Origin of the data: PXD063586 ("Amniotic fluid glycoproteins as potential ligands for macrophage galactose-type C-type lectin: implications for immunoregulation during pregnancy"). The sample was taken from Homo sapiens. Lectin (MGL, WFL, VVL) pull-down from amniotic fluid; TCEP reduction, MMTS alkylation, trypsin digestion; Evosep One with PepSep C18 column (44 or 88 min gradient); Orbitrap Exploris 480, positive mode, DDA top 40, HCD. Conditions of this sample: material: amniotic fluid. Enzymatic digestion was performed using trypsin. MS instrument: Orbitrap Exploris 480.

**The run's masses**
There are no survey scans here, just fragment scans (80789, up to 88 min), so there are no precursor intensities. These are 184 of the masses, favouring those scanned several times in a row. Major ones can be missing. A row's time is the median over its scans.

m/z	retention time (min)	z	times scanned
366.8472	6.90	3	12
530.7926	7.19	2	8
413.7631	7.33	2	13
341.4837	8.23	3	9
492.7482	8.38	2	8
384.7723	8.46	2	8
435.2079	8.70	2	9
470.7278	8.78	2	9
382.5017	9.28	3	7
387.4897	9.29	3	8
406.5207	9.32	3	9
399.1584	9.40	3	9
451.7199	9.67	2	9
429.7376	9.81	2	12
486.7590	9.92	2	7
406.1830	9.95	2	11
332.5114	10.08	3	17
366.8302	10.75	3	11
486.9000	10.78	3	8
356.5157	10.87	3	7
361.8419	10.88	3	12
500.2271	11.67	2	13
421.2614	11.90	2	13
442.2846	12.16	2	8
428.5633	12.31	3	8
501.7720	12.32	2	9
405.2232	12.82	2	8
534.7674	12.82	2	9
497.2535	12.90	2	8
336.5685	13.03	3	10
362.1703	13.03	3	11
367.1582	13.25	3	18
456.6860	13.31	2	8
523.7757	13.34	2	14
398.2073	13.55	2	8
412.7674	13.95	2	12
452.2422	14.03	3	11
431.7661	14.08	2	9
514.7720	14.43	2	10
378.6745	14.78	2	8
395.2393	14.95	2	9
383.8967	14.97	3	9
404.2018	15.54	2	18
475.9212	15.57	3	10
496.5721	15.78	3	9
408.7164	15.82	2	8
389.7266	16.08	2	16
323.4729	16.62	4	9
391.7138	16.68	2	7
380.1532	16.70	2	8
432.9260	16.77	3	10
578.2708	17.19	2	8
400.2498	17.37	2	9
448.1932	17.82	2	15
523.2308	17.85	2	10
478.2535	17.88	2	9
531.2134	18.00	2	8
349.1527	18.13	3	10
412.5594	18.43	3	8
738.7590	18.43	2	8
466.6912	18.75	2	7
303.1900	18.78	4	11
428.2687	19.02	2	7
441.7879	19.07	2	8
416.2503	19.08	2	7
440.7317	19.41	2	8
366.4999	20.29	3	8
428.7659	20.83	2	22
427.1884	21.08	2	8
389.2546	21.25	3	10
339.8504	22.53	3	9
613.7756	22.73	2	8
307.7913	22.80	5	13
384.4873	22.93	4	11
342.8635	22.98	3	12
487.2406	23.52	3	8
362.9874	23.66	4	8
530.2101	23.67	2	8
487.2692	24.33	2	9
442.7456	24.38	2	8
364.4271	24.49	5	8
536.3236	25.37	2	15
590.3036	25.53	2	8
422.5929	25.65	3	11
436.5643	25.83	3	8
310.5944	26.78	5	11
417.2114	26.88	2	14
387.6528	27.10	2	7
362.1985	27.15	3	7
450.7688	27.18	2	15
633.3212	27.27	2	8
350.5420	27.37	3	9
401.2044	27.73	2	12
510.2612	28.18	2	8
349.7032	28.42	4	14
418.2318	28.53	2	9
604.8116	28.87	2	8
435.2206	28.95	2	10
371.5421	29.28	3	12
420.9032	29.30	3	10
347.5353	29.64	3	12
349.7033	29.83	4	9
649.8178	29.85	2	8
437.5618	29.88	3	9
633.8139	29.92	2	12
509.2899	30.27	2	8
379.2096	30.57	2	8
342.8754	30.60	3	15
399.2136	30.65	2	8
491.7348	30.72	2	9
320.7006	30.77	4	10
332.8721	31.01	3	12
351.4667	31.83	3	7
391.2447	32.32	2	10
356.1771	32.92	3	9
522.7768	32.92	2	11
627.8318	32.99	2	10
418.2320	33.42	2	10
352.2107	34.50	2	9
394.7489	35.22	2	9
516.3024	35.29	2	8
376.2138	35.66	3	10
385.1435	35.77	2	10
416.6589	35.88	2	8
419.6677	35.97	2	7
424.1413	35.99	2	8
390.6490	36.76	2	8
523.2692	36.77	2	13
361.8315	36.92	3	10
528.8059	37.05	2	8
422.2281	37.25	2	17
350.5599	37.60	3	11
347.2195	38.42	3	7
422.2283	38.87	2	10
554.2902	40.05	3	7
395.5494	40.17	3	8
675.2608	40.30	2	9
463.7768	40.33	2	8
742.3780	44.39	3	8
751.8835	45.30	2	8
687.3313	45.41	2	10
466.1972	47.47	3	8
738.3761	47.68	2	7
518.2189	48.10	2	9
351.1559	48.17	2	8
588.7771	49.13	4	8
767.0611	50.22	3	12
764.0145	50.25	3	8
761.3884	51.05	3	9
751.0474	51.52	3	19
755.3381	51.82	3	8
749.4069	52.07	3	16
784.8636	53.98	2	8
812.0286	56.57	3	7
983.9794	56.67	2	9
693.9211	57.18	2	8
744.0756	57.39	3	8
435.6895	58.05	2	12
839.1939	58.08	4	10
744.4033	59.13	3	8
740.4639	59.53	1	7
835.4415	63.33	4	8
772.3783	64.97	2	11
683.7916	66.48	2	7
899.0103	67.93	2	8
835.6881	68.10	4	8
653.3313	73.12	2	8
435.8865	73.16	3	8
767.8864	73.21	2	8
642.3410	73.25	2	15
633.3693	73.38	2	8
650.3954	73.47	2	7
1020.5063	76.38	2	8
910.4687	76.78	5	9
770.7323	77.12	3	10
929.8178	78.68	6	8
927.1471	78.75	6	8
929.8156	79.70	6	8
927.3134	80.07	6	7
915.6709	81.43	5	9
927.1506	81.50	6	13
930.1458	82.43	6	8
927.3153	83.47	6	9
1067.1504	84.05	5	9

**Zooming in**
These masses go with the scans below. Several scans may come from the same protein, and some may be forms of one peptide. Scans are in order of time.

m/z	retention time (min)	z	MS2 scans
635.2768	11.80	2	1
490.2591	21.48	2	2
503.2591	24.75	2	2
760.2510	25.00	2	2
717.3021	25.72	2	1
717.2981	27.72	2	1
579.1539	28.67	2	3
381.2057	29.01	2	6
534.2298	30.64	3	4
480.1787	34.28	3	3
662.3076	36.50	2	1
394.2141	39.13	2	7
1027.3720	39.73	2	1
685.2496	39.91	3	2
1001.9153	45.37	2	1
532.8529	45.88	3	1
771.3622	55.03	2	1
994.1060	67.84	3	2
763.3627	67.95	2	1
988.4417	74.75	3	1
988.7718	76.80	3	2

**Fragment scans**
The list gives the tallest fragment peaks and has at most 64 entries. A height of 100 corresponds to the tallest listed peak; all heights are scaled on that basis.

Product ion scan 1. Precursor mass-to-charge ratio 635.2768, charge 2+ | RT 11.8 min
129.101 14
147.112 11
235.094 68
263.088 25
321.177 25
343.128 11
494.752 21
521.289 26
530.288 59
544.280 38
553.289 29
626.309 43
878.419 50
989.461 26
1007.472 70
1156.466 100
Best hit: IC(+45.99)ENQDSISSK - firm
Ion assignments:
147.112	y1
321.177	y3
521.289	y5
878.419	y8
1007.472	y9
1156.466	y10
263.088	b2
129.101	y1-H2O
989.461	y9-H2O
235.094	a2

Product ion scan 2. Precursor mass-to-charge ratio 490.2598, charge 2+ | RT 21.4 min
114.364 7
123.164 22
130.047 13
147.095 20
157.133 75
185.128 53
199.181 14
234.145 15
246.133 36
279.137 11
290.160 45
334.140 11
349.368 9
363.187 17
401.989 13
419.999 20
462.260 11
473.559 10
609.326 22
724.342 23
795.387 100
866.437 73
Best hit: LAADFVESK - firm
Ion assignments:
234.145	y2
363.187	y3
462.260	y4
609.326	y5
724.342	y6
795.387	y7
866.437	y8
185.128	b2
157.133	a2
334.140	int(ADF)

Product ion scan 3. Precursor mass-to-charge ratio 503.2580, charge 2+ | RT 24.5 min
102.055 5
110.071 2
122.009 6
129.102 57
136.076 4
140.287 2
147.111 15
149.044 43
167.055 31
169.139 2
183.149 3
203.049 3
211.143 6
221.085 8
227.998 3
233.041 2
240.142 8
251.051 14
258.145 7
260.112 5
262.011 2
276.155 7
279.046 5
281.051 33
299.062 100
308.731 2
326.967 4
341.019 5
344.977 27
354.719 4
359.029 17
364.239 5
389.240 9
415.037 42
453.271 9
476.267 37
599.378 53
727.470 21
Best hit: C(+45.99)EKPLLEK - firm
Ion assignments:
147.111	y1
276.155	y2
389.240	y3
599.378	y5
727.470	y6
364.239	y6(2+)
279.046	b2
129.102	y1-H2O
258.145	y2-H2O
122.009	a1
251.051	a2
453.271	int(PLLE)
102.055	imm(E)

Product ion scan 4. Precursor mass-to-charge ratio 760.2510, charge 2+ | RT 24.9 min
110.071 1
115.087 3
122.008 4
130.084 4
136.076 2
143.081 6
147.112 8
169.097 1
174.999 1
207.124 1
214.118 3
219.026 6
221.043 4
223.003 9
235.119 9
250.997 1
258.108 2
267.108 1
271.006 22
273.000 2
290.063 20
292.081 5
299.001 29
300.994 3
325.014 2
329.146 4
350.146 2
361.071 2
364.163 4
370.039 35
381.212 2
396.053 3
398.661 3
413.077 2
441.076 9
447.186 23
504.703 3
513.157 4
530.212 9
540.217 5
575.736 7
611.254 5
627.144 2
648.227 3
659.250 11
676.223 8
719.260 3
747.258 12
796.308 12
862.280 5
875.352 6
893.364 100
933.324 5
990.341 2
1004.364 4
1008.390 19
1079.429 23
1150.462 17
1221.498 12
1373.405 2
Best hit: C(+45.99)C(+45.99)AAADPHEC(+45.99)YAK - firm
Ion assignments:
147.112	y1
381.212	y3
530.212	y4
659.250	y5
796.308	y6
398.661	y6(2+)
893.364	y7
447.186	y7(2+)
1008.390	y8
504.703	y8(2+)
1079.429	y9
540.217	y9(2+)
1150.462	y10
575.736	y10(2+)
1221.498	y11
611.254	y11(2+)
299.001	b2
370.039	b3
441.076	b4
627.144	b6
1373.405	b12
130.084	y1-NH3
875.352	y7-H2O
122.008	a1
271.006	a2
115.087	int(AA-CO)
143.081	int(AA)
207.124	int(PH-CO)
214.118	int(AAA)
221.043	int(C(+45.99)A)
235.119	int(PH)
258.108	int(AAD)
267.108	int(HE)
329.146	int(AAAD)
350.146	int(DPH)
364.163	int(PHE)
513.157	int(PHEC(+45.99))
676.223	int(PHEC(+45.99)Y)
747.258	int(PHEC(+45.99)YA)
110.071	imm(H)
136.076	imm(Y)

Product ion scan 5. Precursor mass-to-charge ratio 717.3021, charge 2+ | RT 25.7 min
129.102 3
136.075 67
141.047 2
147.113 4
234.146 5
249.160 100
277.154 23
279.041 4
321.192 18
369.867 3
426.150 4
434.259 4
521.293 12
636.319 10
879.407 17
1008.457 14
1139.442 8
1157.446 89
Best hit: YIC(+45.99)EN(+0.98)QDSISSK - fair / YIC(+45.99)ENQ(+0.98)DSISSK - speculative
Localization is not certain.
Ion assignments for the first candidate:
147.113	y1
234.146	y2
434.259	y4
521.293	y5
636.319	y6
879.407	y8
1008.457	y9
1157.446	y10
277.154	b2
426.150	b3
129.102	y1-H2O
1139.442	y10-H2O
249.160	a2
136.075	imm(Y)

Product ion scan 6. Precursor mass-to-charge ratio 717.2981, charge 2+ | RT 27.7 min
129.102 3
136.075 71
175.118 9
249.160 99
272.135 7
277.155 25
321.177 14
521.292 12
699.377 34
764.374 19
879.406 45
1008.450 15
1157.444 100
Best hit: YIC(+45.99)EN(+0.98)QDSISSK - good / YIC(+45.99)ENQ(+0.98)DSISSK - speculative
Localization is not certain.
Ion assignments for the first candidate:
321.177	y3
521.292	y5
764.374	y7
879.406	y8
1008.450	y9
1157.444	y10
277.155	b2
129.102	y1-H2O
249.160	a2
136.075	imm(Y)

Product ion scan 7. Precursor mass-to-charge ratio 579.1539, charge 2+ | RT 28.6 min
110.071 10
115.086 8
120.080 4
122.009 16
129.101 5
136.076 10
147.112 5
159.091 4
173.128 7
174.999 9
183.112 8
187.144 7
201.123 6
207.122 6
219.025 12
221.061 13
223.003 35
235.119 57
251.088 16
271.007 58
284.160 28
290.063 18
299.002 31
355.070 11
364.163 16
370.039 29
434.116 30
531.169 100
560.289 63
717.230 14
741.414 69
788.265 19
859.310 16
Relative to scan 4, the neutral mass is about 362.19 Da lighter. The peaks in common include that scan's b2 and b3. Moved by the same mass: scan 4's y6 to 434.116 (y3 here), y7 to 531.169 (y4 here), y9 to 717.230 (y6 here), y10 to 788.265 (y7 here), y11 to 859.310 (y8 here).
Best hit: C(+45.99)C(+45.99)AAADPHEC(+45.99) - firm
Ion assignments:
434.116	y3
531.169	y4
717.230	y6
788.265	y7
859.310	y8
299.002	b2
370.039	b3
122.009	a1
271.007	a2
207.122	int(PH-CO)
235.119	int(PH)
364.163	int(PHE)
110.071	imm(H)

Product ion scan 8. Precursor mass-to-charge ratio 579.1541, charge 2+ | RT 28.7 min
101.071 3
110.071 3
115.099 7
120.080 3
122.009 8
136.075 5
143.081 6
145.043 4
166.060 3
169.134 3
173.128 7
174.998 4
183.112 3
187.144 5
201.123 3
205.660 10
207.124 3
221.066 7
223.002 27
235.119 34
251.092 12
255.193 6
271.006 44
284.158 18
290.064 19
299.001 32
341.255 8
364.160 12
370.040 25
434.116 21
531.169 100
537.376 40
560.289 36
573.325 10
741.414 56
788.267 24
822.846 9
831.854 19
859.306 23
The same precursor as scan 7 and at about the same time. The peaks in common include scan 7's b2, b3, y3, y4, y7 and y8.
Best hit: C(+45.99)C(+45.99)AAADPHEC(+45.99) - tentative
Ion assignments:
434.116	y3
531.169	y4
788.267	y7
859.306	y8
299.001	b2
370.040	b3
122.009	a1
271.006	a2
143.081	int(AA)
207.124	int(PH-CO)
235.119	int(PH)
364.160	int(PHE)
110.071	imm(H)

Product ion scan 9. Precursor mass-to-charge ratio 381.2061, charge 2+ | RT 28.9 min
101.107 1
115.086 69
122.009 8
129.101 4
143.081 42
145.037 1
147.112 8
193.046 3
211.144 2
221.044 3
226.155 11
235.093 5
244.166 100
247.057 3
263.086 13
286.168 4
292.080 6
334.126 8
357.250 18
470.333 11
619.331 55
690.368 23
Best hit: AAC(+45.99)LLPK - firm
Ion assignments:
147.112	y1
244.166	y2
357.250	y3
470.333	y4
619.331	y5
690.368	y6
143.081	b2
292.080	b3
129.101	y1-H2O
226.155	y2-H2O
115.086	a2
211.144	int(LP)
235.093	int(C(+45.99)L-CO)
263.086	int(C(+45.99)L)
334.126	int(AC(+45.99)L)
101.107	imm(K)

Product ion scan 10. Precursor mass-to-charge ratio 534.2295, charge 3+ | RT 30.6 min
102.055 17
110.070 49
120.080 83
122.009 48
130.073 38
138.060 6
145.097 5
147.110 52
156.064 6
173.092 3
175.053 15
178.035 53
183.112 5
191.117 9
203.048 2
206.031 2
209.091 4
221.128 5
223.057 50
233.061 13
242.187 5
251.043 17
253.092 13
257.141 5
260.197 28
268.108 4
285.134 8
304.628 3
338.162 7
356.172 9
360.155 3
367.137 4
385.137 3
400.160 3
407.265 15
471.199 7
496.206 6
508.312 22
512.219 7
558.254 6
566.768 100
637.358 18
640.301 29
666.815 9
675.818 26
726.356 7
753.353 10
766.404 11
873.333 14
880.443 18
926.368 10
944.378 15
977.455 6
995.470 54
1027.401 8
Best hit: C(+45.99)TAFHDNEETFLK - firm
Ion assignments:
147.110	y1
260.197	y2
407.265	y3
508.312	y4
637.358	y5
766.404	y6
880.443	y7
995.470	y8
566.768	y9(2+)
640.301	y10(2+)
675.818	y11(2+)
242.187	y2-H2O
977.455	y8-H2O
558.254	y9-NH3(2+)
666.815	y11-H2O(2+)
122.009	a1
223.057	a2
145.097	int(TA-CO)
173.092	int(TA)
253.092	int(HD)
257.141	int(FH-CO)
285.134	int(FH)
356.172	int(AFH)
367.137	int(HDN)
400.160	int(FHD)
471.199	int(AFHD)
102.055	imm(E)
110.070	imm(H)
120.080	imm(F)

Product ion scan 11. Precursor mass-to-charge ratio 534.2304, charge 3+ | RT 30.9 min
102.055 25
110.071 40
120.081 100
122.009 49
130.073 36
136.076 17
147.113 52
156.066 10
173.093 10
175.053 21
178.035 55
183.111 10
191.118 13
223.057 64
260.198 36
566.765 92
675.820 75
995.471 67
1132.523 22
The same precursor as scan 10 and at about the same time. The peaks in common include that scan's y1, y2, y8, y9(2+) and y11(2+).
Best hit: C(+45.99)TAFHDNEETFLK - good
Ion assignments:
147.113	y1
260.198	y2
995.471	y8
1132.523	y9
566.765	y9(2+)
675.820	y11(2+)
122.009	a1
223.057	a2
173.093	int(TA)
102.055	imm(E)
110.071	imm(H)
120.081	imm(F)

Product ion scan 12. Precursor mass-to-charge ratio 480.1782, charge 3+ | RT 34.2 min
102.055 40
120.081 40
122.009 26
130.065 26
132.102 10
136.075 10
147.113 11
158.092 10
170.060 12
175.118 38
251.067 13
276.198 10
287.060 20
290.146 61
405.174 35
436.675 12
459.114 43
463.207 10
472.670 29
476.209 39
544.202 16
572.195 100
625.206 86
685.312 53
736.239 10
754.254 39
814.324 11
Best hit: C(+45.99)HGDLLEC(+45.99)ADDR - firm
Ion assignments:
175.118	y1
290.146	y2
405.174	y3
476.209	y4
625.206	y5
754.254	y6
287.060	b2
459.114	b4
572.195	b5
814.324	b7
158.092	y1-NH3
736.239	y6-H2O
122.009	a1
544.202	a5
102.055	imm(E)

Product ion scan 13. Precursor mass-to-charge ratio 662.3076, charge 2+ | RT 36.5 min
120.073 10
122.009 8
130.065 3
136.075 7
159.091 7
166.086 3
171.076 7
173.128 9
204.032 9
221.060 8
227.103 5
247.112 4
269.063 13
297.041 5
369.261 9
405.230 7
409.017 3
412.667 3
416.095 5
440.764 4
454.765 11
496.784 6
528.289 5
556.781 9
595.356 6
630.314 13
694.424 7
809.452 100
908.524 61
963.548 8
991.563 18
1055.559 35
Best hit: LVRPEVDVM(+15.99)C(+45.99)T - firm
Ion assignments:
269.063	y2
416.095	y3
369.261	b3
595.356	b5
694.424	b6
809.452	b7
405.230	b7(2+)
908.524	b8
454.765	b8(2+)
1055.559	b9
528.289	b9(2+)
991.563	b9-CH4SO
630.314	precursor-CH4SO(2+)
227.103	int(PE)
247.112	int(VM(+15.99))
297.041	int(M(+15.99)C(+45.99))

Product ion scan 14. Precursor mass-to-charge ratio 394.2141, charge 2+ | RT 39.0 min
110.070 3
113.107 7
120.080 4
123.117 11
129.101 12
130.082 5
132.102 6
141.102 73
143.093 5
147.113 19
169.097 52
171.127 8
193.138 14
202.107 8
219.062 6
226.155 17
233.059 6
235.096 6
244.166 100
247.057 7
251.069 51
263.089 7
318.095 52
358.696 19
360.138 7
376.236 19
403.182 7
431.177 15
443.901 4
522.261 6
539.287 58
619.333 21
Compared with scan 9, the neutral mass is about 26.02 Da heavier. The peaks in common include scan 9's y1, y2 and y5. Shifted by that mass: that scan's b2 to 169.097, b3 to 318.095.
Best hit: (+26.02)-AAC(+45.99)LLPK - good
Ion assignments:
147.113	y1
244.166	y2
619.333	y5
169.097	b2
318.095	b3
431.177	b4
129.101	y1-H2O
226.155	y2-H2O
141.102	a2
403.182	a4
235.096	int(C(+45.99)L-CO)
263.089	int(C(+45.99)L)

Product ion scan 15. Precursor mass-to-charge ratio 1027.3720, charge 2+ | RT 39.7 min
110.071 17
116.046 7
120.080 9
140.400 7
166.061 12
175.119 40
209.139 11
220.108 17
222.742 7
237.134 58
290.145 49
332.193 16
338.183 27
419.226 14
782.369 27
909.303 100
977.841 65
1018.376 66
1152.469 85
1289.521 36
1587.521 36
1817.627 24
Best hit: VHTEC(+45.99)C(+45.99)HGDLLEC(+45.99)ADDR - firm
Ion assignments:
175.119	y1
290.145	y2
1152.469	y10
1289.521	y11
1587.521	y13
1817.627	y15
909.303	y15(2+)
977.841	y16(2+)
237.134	b2
338.183	b3
209.139	a2
1018.376	precursor-H2O(2+)
110.071	imm(H)

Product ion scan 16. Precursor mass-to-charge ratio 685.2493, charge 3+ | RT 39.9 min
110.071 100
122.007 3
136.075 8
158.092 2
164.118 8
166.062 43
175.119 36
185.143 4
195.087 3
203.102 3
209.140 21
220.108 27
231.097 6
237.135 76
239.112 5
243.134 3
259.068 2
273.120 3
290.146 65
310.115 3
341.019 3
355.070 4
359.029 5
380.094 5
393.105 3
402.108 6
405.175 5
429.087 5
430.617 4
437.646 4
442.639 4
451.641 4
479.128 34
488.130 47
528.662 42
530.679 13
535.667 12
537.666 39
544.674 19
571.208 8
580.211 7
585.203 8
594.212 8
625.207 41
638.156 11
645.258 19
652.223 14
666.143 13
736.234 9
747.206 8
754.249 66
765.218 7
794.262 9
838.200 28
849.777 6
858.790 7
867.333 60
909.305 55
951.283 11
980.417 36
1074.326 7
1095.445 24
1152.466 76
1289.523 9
Same neutral mass as scan 15, at another charge and at about the same time. Recurring here: scan 15's b2, y1, y2, y10, y11 and y15(2+).
Best hit: VHTEC(+45.99)C(+45.99)HGDLLEC(+45.99)ADDR - firm
Ion assignments:
175.119	y1
290.146	y2
405.175	y3
625.207	y5
754.249	y6
867.333	y7
980.417	y8
1095.445	y9
1152.466	y10
1289.523	y11
794.262	y13(2+)
858.790	y14(2+)
909.305	y15(2+)
652.223	y16(3+)
237.135	b2
765.218	b6
451.641	b7(2+)
1074.326	b9
537.666	b9(2+)
594.212	b10(2+)
158.092	y1-NH3
273.120	y2-NH3
736.234	y6-H2O
849.777	y14-H2O(2+)
747.206	b6-H2O
442.639	b7-H2O(2+)
528.662	b9-H2O(2+)
585.203	b10-H2O(2+)
209.140	a2
195.087	int(HG)
203.102	int(TE-CO)
231.097	int(TE)
239.112	int(HT)
243.134	int(LE)
310.115	int(HGD)
380.094	int(TEC(+45.99))
110.071	imm(H)

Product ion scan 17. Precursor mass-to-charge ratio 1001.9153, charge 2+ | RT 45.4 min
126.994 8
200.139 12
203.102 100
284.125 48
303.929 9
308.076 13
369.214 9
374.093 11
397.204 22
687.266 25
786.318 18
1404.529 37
Best hit: SHC(+45.99)IAEVENDEMPADLPS - good
Ion assignments:
203.102	y2
374.093	b3
687.266	b6
786.318	b7
1404.529	b12
284.125	int(PAD)

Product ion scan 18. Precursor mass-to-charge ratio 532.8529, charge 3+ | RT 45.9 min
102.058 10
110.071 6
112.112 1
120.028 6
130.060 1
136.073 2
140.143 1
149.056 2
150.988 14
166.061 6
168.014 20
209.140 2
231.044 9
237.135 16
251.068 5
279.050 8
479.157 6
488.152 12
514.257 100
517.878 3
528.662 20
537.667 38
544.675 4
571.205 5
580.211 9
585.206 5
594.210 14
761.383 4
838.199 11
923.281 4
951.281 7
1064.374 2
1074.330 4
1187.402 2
Compared with scan 16, the neutral mass is about 457.19 Da lighter. Recurring here: that scan's b2, b9, b9(2+) and b10(2+). Shifted by that mass: scan 16's y5 to 168.014 (y1 here).
Best hit: VHTEC(+45.99)C(+45.99)HGDLLEC(+45.99) - fair
Ion assignments:
168.014	y1
237.135	b2
1074.330	b9
537.667	b9(2+)
1187.402	b10
594.210	b10(2+)
279.050	y2-H2O
528.662	b9-H2O(2+)
585.206	b10-H2O(2+)
209.140	a2
110.071	imm(H)

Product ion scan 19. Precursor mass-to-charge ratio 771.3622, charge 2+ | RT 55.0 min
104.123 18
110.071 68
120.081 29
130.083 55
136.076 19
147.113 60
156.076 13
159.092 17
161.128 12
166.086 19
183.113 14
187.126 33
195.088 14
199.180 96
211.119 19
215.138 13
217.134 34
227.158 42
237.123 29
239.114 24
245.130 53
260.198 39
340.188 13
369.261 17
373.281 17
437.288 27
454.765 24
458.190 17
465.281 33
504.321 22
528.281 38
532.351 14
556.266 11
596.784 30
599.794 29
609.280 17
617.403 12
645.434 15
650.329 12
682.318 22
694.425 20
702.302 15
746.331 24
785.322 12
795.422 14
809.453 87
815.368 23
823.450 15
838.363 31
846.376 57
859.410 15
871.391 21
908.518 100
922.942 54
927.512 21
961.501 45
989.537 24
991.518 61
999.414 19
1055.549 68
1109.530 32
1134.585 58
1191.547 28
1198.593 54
Against scan 13, the neutral mass is about 218.11 Da heavier. Recurring here: that scan's b3, b6, b7, b8, b8(2+), b9 and b9(2+).
Best hit: LVRPEVDVM(+15.99)C(+45.99)TAF - firm
Ion assignments:
166.086	y1
237.123	y2
369.261	b3
694.425	b6
809.453	b7
908.518	b8
454.765	b8(2+)
1055.549	b9
528.281	b9(2+)
120.081	imm(F)

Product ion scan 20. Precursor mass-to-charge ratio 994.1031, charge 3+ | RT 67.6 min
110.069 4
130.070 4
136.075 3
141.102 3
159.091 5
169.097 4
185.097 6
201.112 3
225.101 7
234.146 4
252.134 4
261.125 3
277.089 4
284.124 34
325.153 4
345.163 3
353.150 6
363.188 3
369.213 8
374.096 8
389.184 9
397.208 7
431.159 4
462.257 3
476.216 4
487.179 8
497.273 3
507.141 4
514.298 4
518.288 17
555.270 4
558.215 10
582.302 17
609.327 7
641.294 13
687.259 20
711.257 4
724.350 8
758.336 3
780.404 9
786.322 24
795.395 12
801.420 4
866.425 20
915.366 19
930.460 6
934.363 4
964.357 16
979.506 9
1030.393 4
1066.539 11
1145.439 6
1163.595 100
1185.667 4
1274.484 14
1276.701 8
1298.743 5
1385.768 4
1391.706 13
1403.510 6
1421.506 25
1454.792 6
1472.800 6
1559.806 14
Relative to scan 17, this peptide measures about 977.47 Da heavier. The peaks in common include that scan's b3, b6 and b7.
Best hit: SHC(+45.99)IAEVEN(+0.98)DEM(+15.99)PADLPSLAADFVESK - firm
Ion assignments:
234.146	y2
363.188	y3
462.257	y4
609.327	y5
724.350	y6
795.395	y7
866.425	y8
979.506	y9
1066.539	y10
1163.595	y11
582.302	y11(2+)
1276.701	y12
1391.706	y13
1559.806	y15
780.404	y15(2+)
225.101	b2
374.096	b3
487.179	b4
558.215	b5
687.259	b6
786.322	b7
915.366	b8
1030.393	b9
1145.439	b10
1274.484	b11
1421.506	b12
711.257	b12(2+)
1403.510	b12-H2O
758.336	a7
141.102	int(PA-CO)
169.097	int(PA)
284.124	int(PAD)
369.213	int(PSLA)
397.208	int(PADL)
431.159	int(M(+15.99)PAD)
507.141	int(N(+0.98)DEM(+15.99))
110.069	imm(H)

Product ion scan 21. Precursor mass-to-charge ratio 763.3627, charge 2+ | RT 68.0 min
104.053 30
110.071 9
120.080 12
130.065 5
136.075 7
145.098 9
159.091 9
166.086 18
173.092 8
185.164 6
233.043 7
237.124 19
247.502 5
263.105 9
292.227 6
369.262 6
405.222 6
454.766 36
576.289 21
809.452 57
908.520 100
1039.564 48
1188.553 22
Relative to scan 19, this peptide measures about 16.00 Da lighter. The peaks in common include scan 19's b3, b7, b8, b8(2+), y1 and y2. Moved by the same mass: that scan's b9 to 1039.564.
Best hit: LVRPEVDVMC(+45.99)TAF - firm
Ion assignments:
166.086	y1
237.124	y2
369.262	b3
809.452	b7
405.222	b7(2+)
908.520	b8
454.766	b8(2+)
1039.564	b9
1188.553	b10
185.164	a2
145.098	int(TA-CO)
173.092	int(TA)
104.053	imm(M)
120.080	imm(F)

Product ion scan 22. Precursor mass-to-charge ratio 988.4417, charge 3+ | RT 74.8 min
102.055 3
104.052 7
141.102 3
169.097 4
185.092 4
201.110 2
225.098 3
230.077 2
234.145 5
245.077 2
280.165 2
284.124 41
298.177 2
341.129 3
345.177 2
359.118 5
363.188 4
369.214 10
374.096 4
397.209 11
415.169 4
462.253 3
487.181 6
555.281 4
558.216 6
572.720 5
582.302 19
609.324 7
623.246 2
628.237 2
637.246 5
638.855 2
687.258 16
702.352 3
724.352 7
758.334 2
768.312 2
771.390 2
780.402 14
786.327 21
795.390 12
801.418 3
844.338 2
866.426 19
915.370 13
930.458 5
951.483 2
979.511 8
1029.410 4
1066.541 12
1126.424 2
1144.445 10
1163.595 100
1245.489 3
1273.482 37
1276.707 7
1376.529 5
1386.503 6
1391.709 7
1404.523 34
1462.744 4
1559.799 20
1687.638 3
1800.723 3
Relative to scan 17, the neutral mass is about 960.49 Da heavier. Recurring here: scan 17's b3, b6, b7 and b12. Moved by the same mass: that scan's y2 to 1163.595 (y11 here).
Best hit: SHC(+45.99)IAEVENDEMPADLPSLAADFVESK - firm
Ion assignments:
234.145	y2
363.188	y3
462.253	y4
609.324	y5
724.352	y6
795.390	y7
866.426	y8
979.511	y9
1066.541	y10
1163.595	y11
582.302	y11(2+)
1391.709	y13
1462.744	y14
1559.799	y15
780.402	y15(2+)
225.098	b2
374.096	b3
487.181	b4
558.216	b5
687.258	b6
786.327	b7
915.370	b8
1029.410	b9
1144.445	b10
572.720	b10(2+)
1273.482	b11
637.246	b11(2+)
1404.523	b12
1687.638	b15
1800.723	b16
345.177	y3-H2O
771.390	y15-H2O(2+)
768.312	b7-H2O
1126.424	b10-H2O
628.237	b11-H2O(2+)
1386.503	b12-H2O
758.334	a7
1245.489	a11
1376.529	a12
141.102	int(PA-CO)
169.097	int(PA)
185.092	int(PS)
230.077	int(ND)
245.077	int(DE)
280.165	int(LPS-H2O)
284.124	int(PAD)
298.177	int(LPS)
359.118	int(END)
369.214	int(PSLA)
397.209	int(PADL)
555.281	int(PSLAAD)
102.055	imm(E)
104.052	imm(M)

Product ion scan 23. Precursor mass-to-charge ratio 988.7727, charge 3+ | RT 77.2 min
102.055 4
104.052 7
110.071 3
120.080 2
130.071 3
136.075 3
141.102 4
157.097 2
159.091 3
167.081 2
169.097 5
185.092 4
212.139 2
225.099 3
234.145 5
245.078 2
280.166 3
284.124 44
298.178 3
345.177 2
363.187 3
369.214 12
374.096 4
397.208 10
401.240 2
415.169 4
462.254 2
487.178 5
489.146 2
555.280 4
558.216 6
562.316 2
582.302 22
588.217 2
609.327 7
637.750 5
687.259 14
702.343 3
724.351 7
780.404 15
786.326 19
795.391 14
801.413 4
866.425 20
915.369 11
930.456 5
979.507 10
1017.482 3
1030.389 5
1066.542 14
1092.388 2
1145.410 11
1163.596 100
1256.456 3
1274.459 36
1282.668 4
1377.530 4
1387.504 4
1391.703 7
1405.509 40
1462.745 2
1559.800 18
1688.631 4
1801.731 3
Against scan 22, this peptide measures about 0.99 Da heavier. Recurring here: scan 22's y9, y10, y11, y11(2+), y13, y14, y15 and y15(2+). Moved by the same mass: that scan's b9 to 1030.389, b11 to 1274.459, b12 to 1405.509, b15 to 1688.631, b16 to 1801.731.
Best hit: SHC(+45.99)IAEVEN(+0.98)DEMPADLPSLAADFVESK - firm
Ion assignments:
234.145	y2
363.187	y3
462.254	y4
609.327	y5
724.351	y6
795.391	y7
866.425	y8
979.507	y9
1066.542	y10
1163.596	y11
582.302	y11(2+)
1391.703	y13
1462.745	y14
1559.800	y15
780.404	y15(2+)
225.099	b2
374.096	b3
487.178	b4
558.216	b5
687.259	b6
786.326	b7
915.369	b8
1030.389	b9
1145.410	b10
1274.459	b11
1405.509	b12
1688.631	b15
1801.731	b16
345.177	y3-H2O
1256.456	b11-H2O
1387.504	b12-H2O
141.102	int(PA-CO)
157.097	int(PS-CO)
167.081	int(PS-H2O)
169.097	int(PA)
185.092	int(PS)
245.078	int(EN(+0.98))
280.166	int(LPS-H2O)
284.124	int(PAD)
298.178	int(LPS)
369.214	int(PSLA)
397.208	int(PADL)
489.146	int(EN(+0.98)DE)
555.280	int(PSLAAD)
102.055	imm(E)
104.052	imm(M)
110.071	imm(H)
120.080	imm(F)

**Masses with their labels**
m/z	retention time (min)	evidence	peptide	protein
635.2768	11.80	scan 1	IC(+45.99)ENQDSISSK	ALB
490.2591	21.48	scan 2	LAADFVESK	ALB
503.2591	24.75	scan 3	C(+45.99)EKPLLEK	ALB
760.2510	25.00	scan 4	C(+45.99)C(+45.99)AAADPHEC(+45.99)YAK	ALB
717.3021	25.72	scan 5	YIC(+45.99)EN(+0.98)QDSISSK (site uncertain)	ALB
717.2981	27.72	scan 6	YIC(+45.99)EN(+0.98)QDSISSK (site uncertain)	ALB
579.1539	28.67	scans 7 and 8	C(+45.99)C(+45.99)AAADPHEC(+45.99)	ALB
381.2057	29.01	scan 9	AAC(+45.99)LLPK	ALB
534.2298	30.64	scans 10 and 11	C(+45.99)TAFHDNEETFLK	ALB
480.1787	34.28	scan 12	C(+45.99)HGDLLEC(+45.99)ADDR	ALB
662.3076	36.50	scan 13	LVRPEVDVM(+15.99)C(+45.99)T	ALB
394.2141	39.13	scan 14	(+26.02)-AAC(+45.99)LLPK	ALB
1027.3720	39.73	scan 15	VHTEC(+45.99)C(+45.99)HGDLLEC(+45.99)ADDR	ALB
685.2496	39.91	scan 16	VHTEC(+45.99)C(+45.99)HGDLLEC(+45.99)ADDR	ALB
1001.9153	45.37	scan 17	SHC(+45.99)IAEVENDEMPADLPS	ALB
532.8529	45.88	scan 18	VHTEC(+45.99)C(+45.99)HGDLLEC(+45.99) (uncertain)	ALB, if the peptide is right
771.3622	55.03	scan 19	LVRPEVDVM(+15.99)C(+45.99)TAF	ALB
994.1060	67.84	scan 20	SHC(+45.99)IAEVEN(+0.98)DEM(+15.99)PADLPSLAADFVESK	ALB
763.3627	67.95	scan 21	LVRPEVDVMC(+45.99)TAF	ALB
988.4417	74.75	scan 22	SHC(+45.99)IAEVENDEMPADLPSLAADFVESK	ALB
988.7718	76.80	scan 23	SHC(+45.99)IAEVEN(+0.98)DEMPADLPSLAADFVESK	ALB

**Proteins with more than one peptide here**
- Scans 1, 2, 3, 4, 5, 6, 7, 9, 10, 11, 12, 13, 14, 15, 16, 17, 19, 20, 21, 22 and 23: 14 peptides of Albumin (ALB, P02768). These scans cover residues 139-160, 199-205, 265-281, 287-298, 303-337 and 384-396 of its 609 residues. Scans 8 and 18 may belong here too.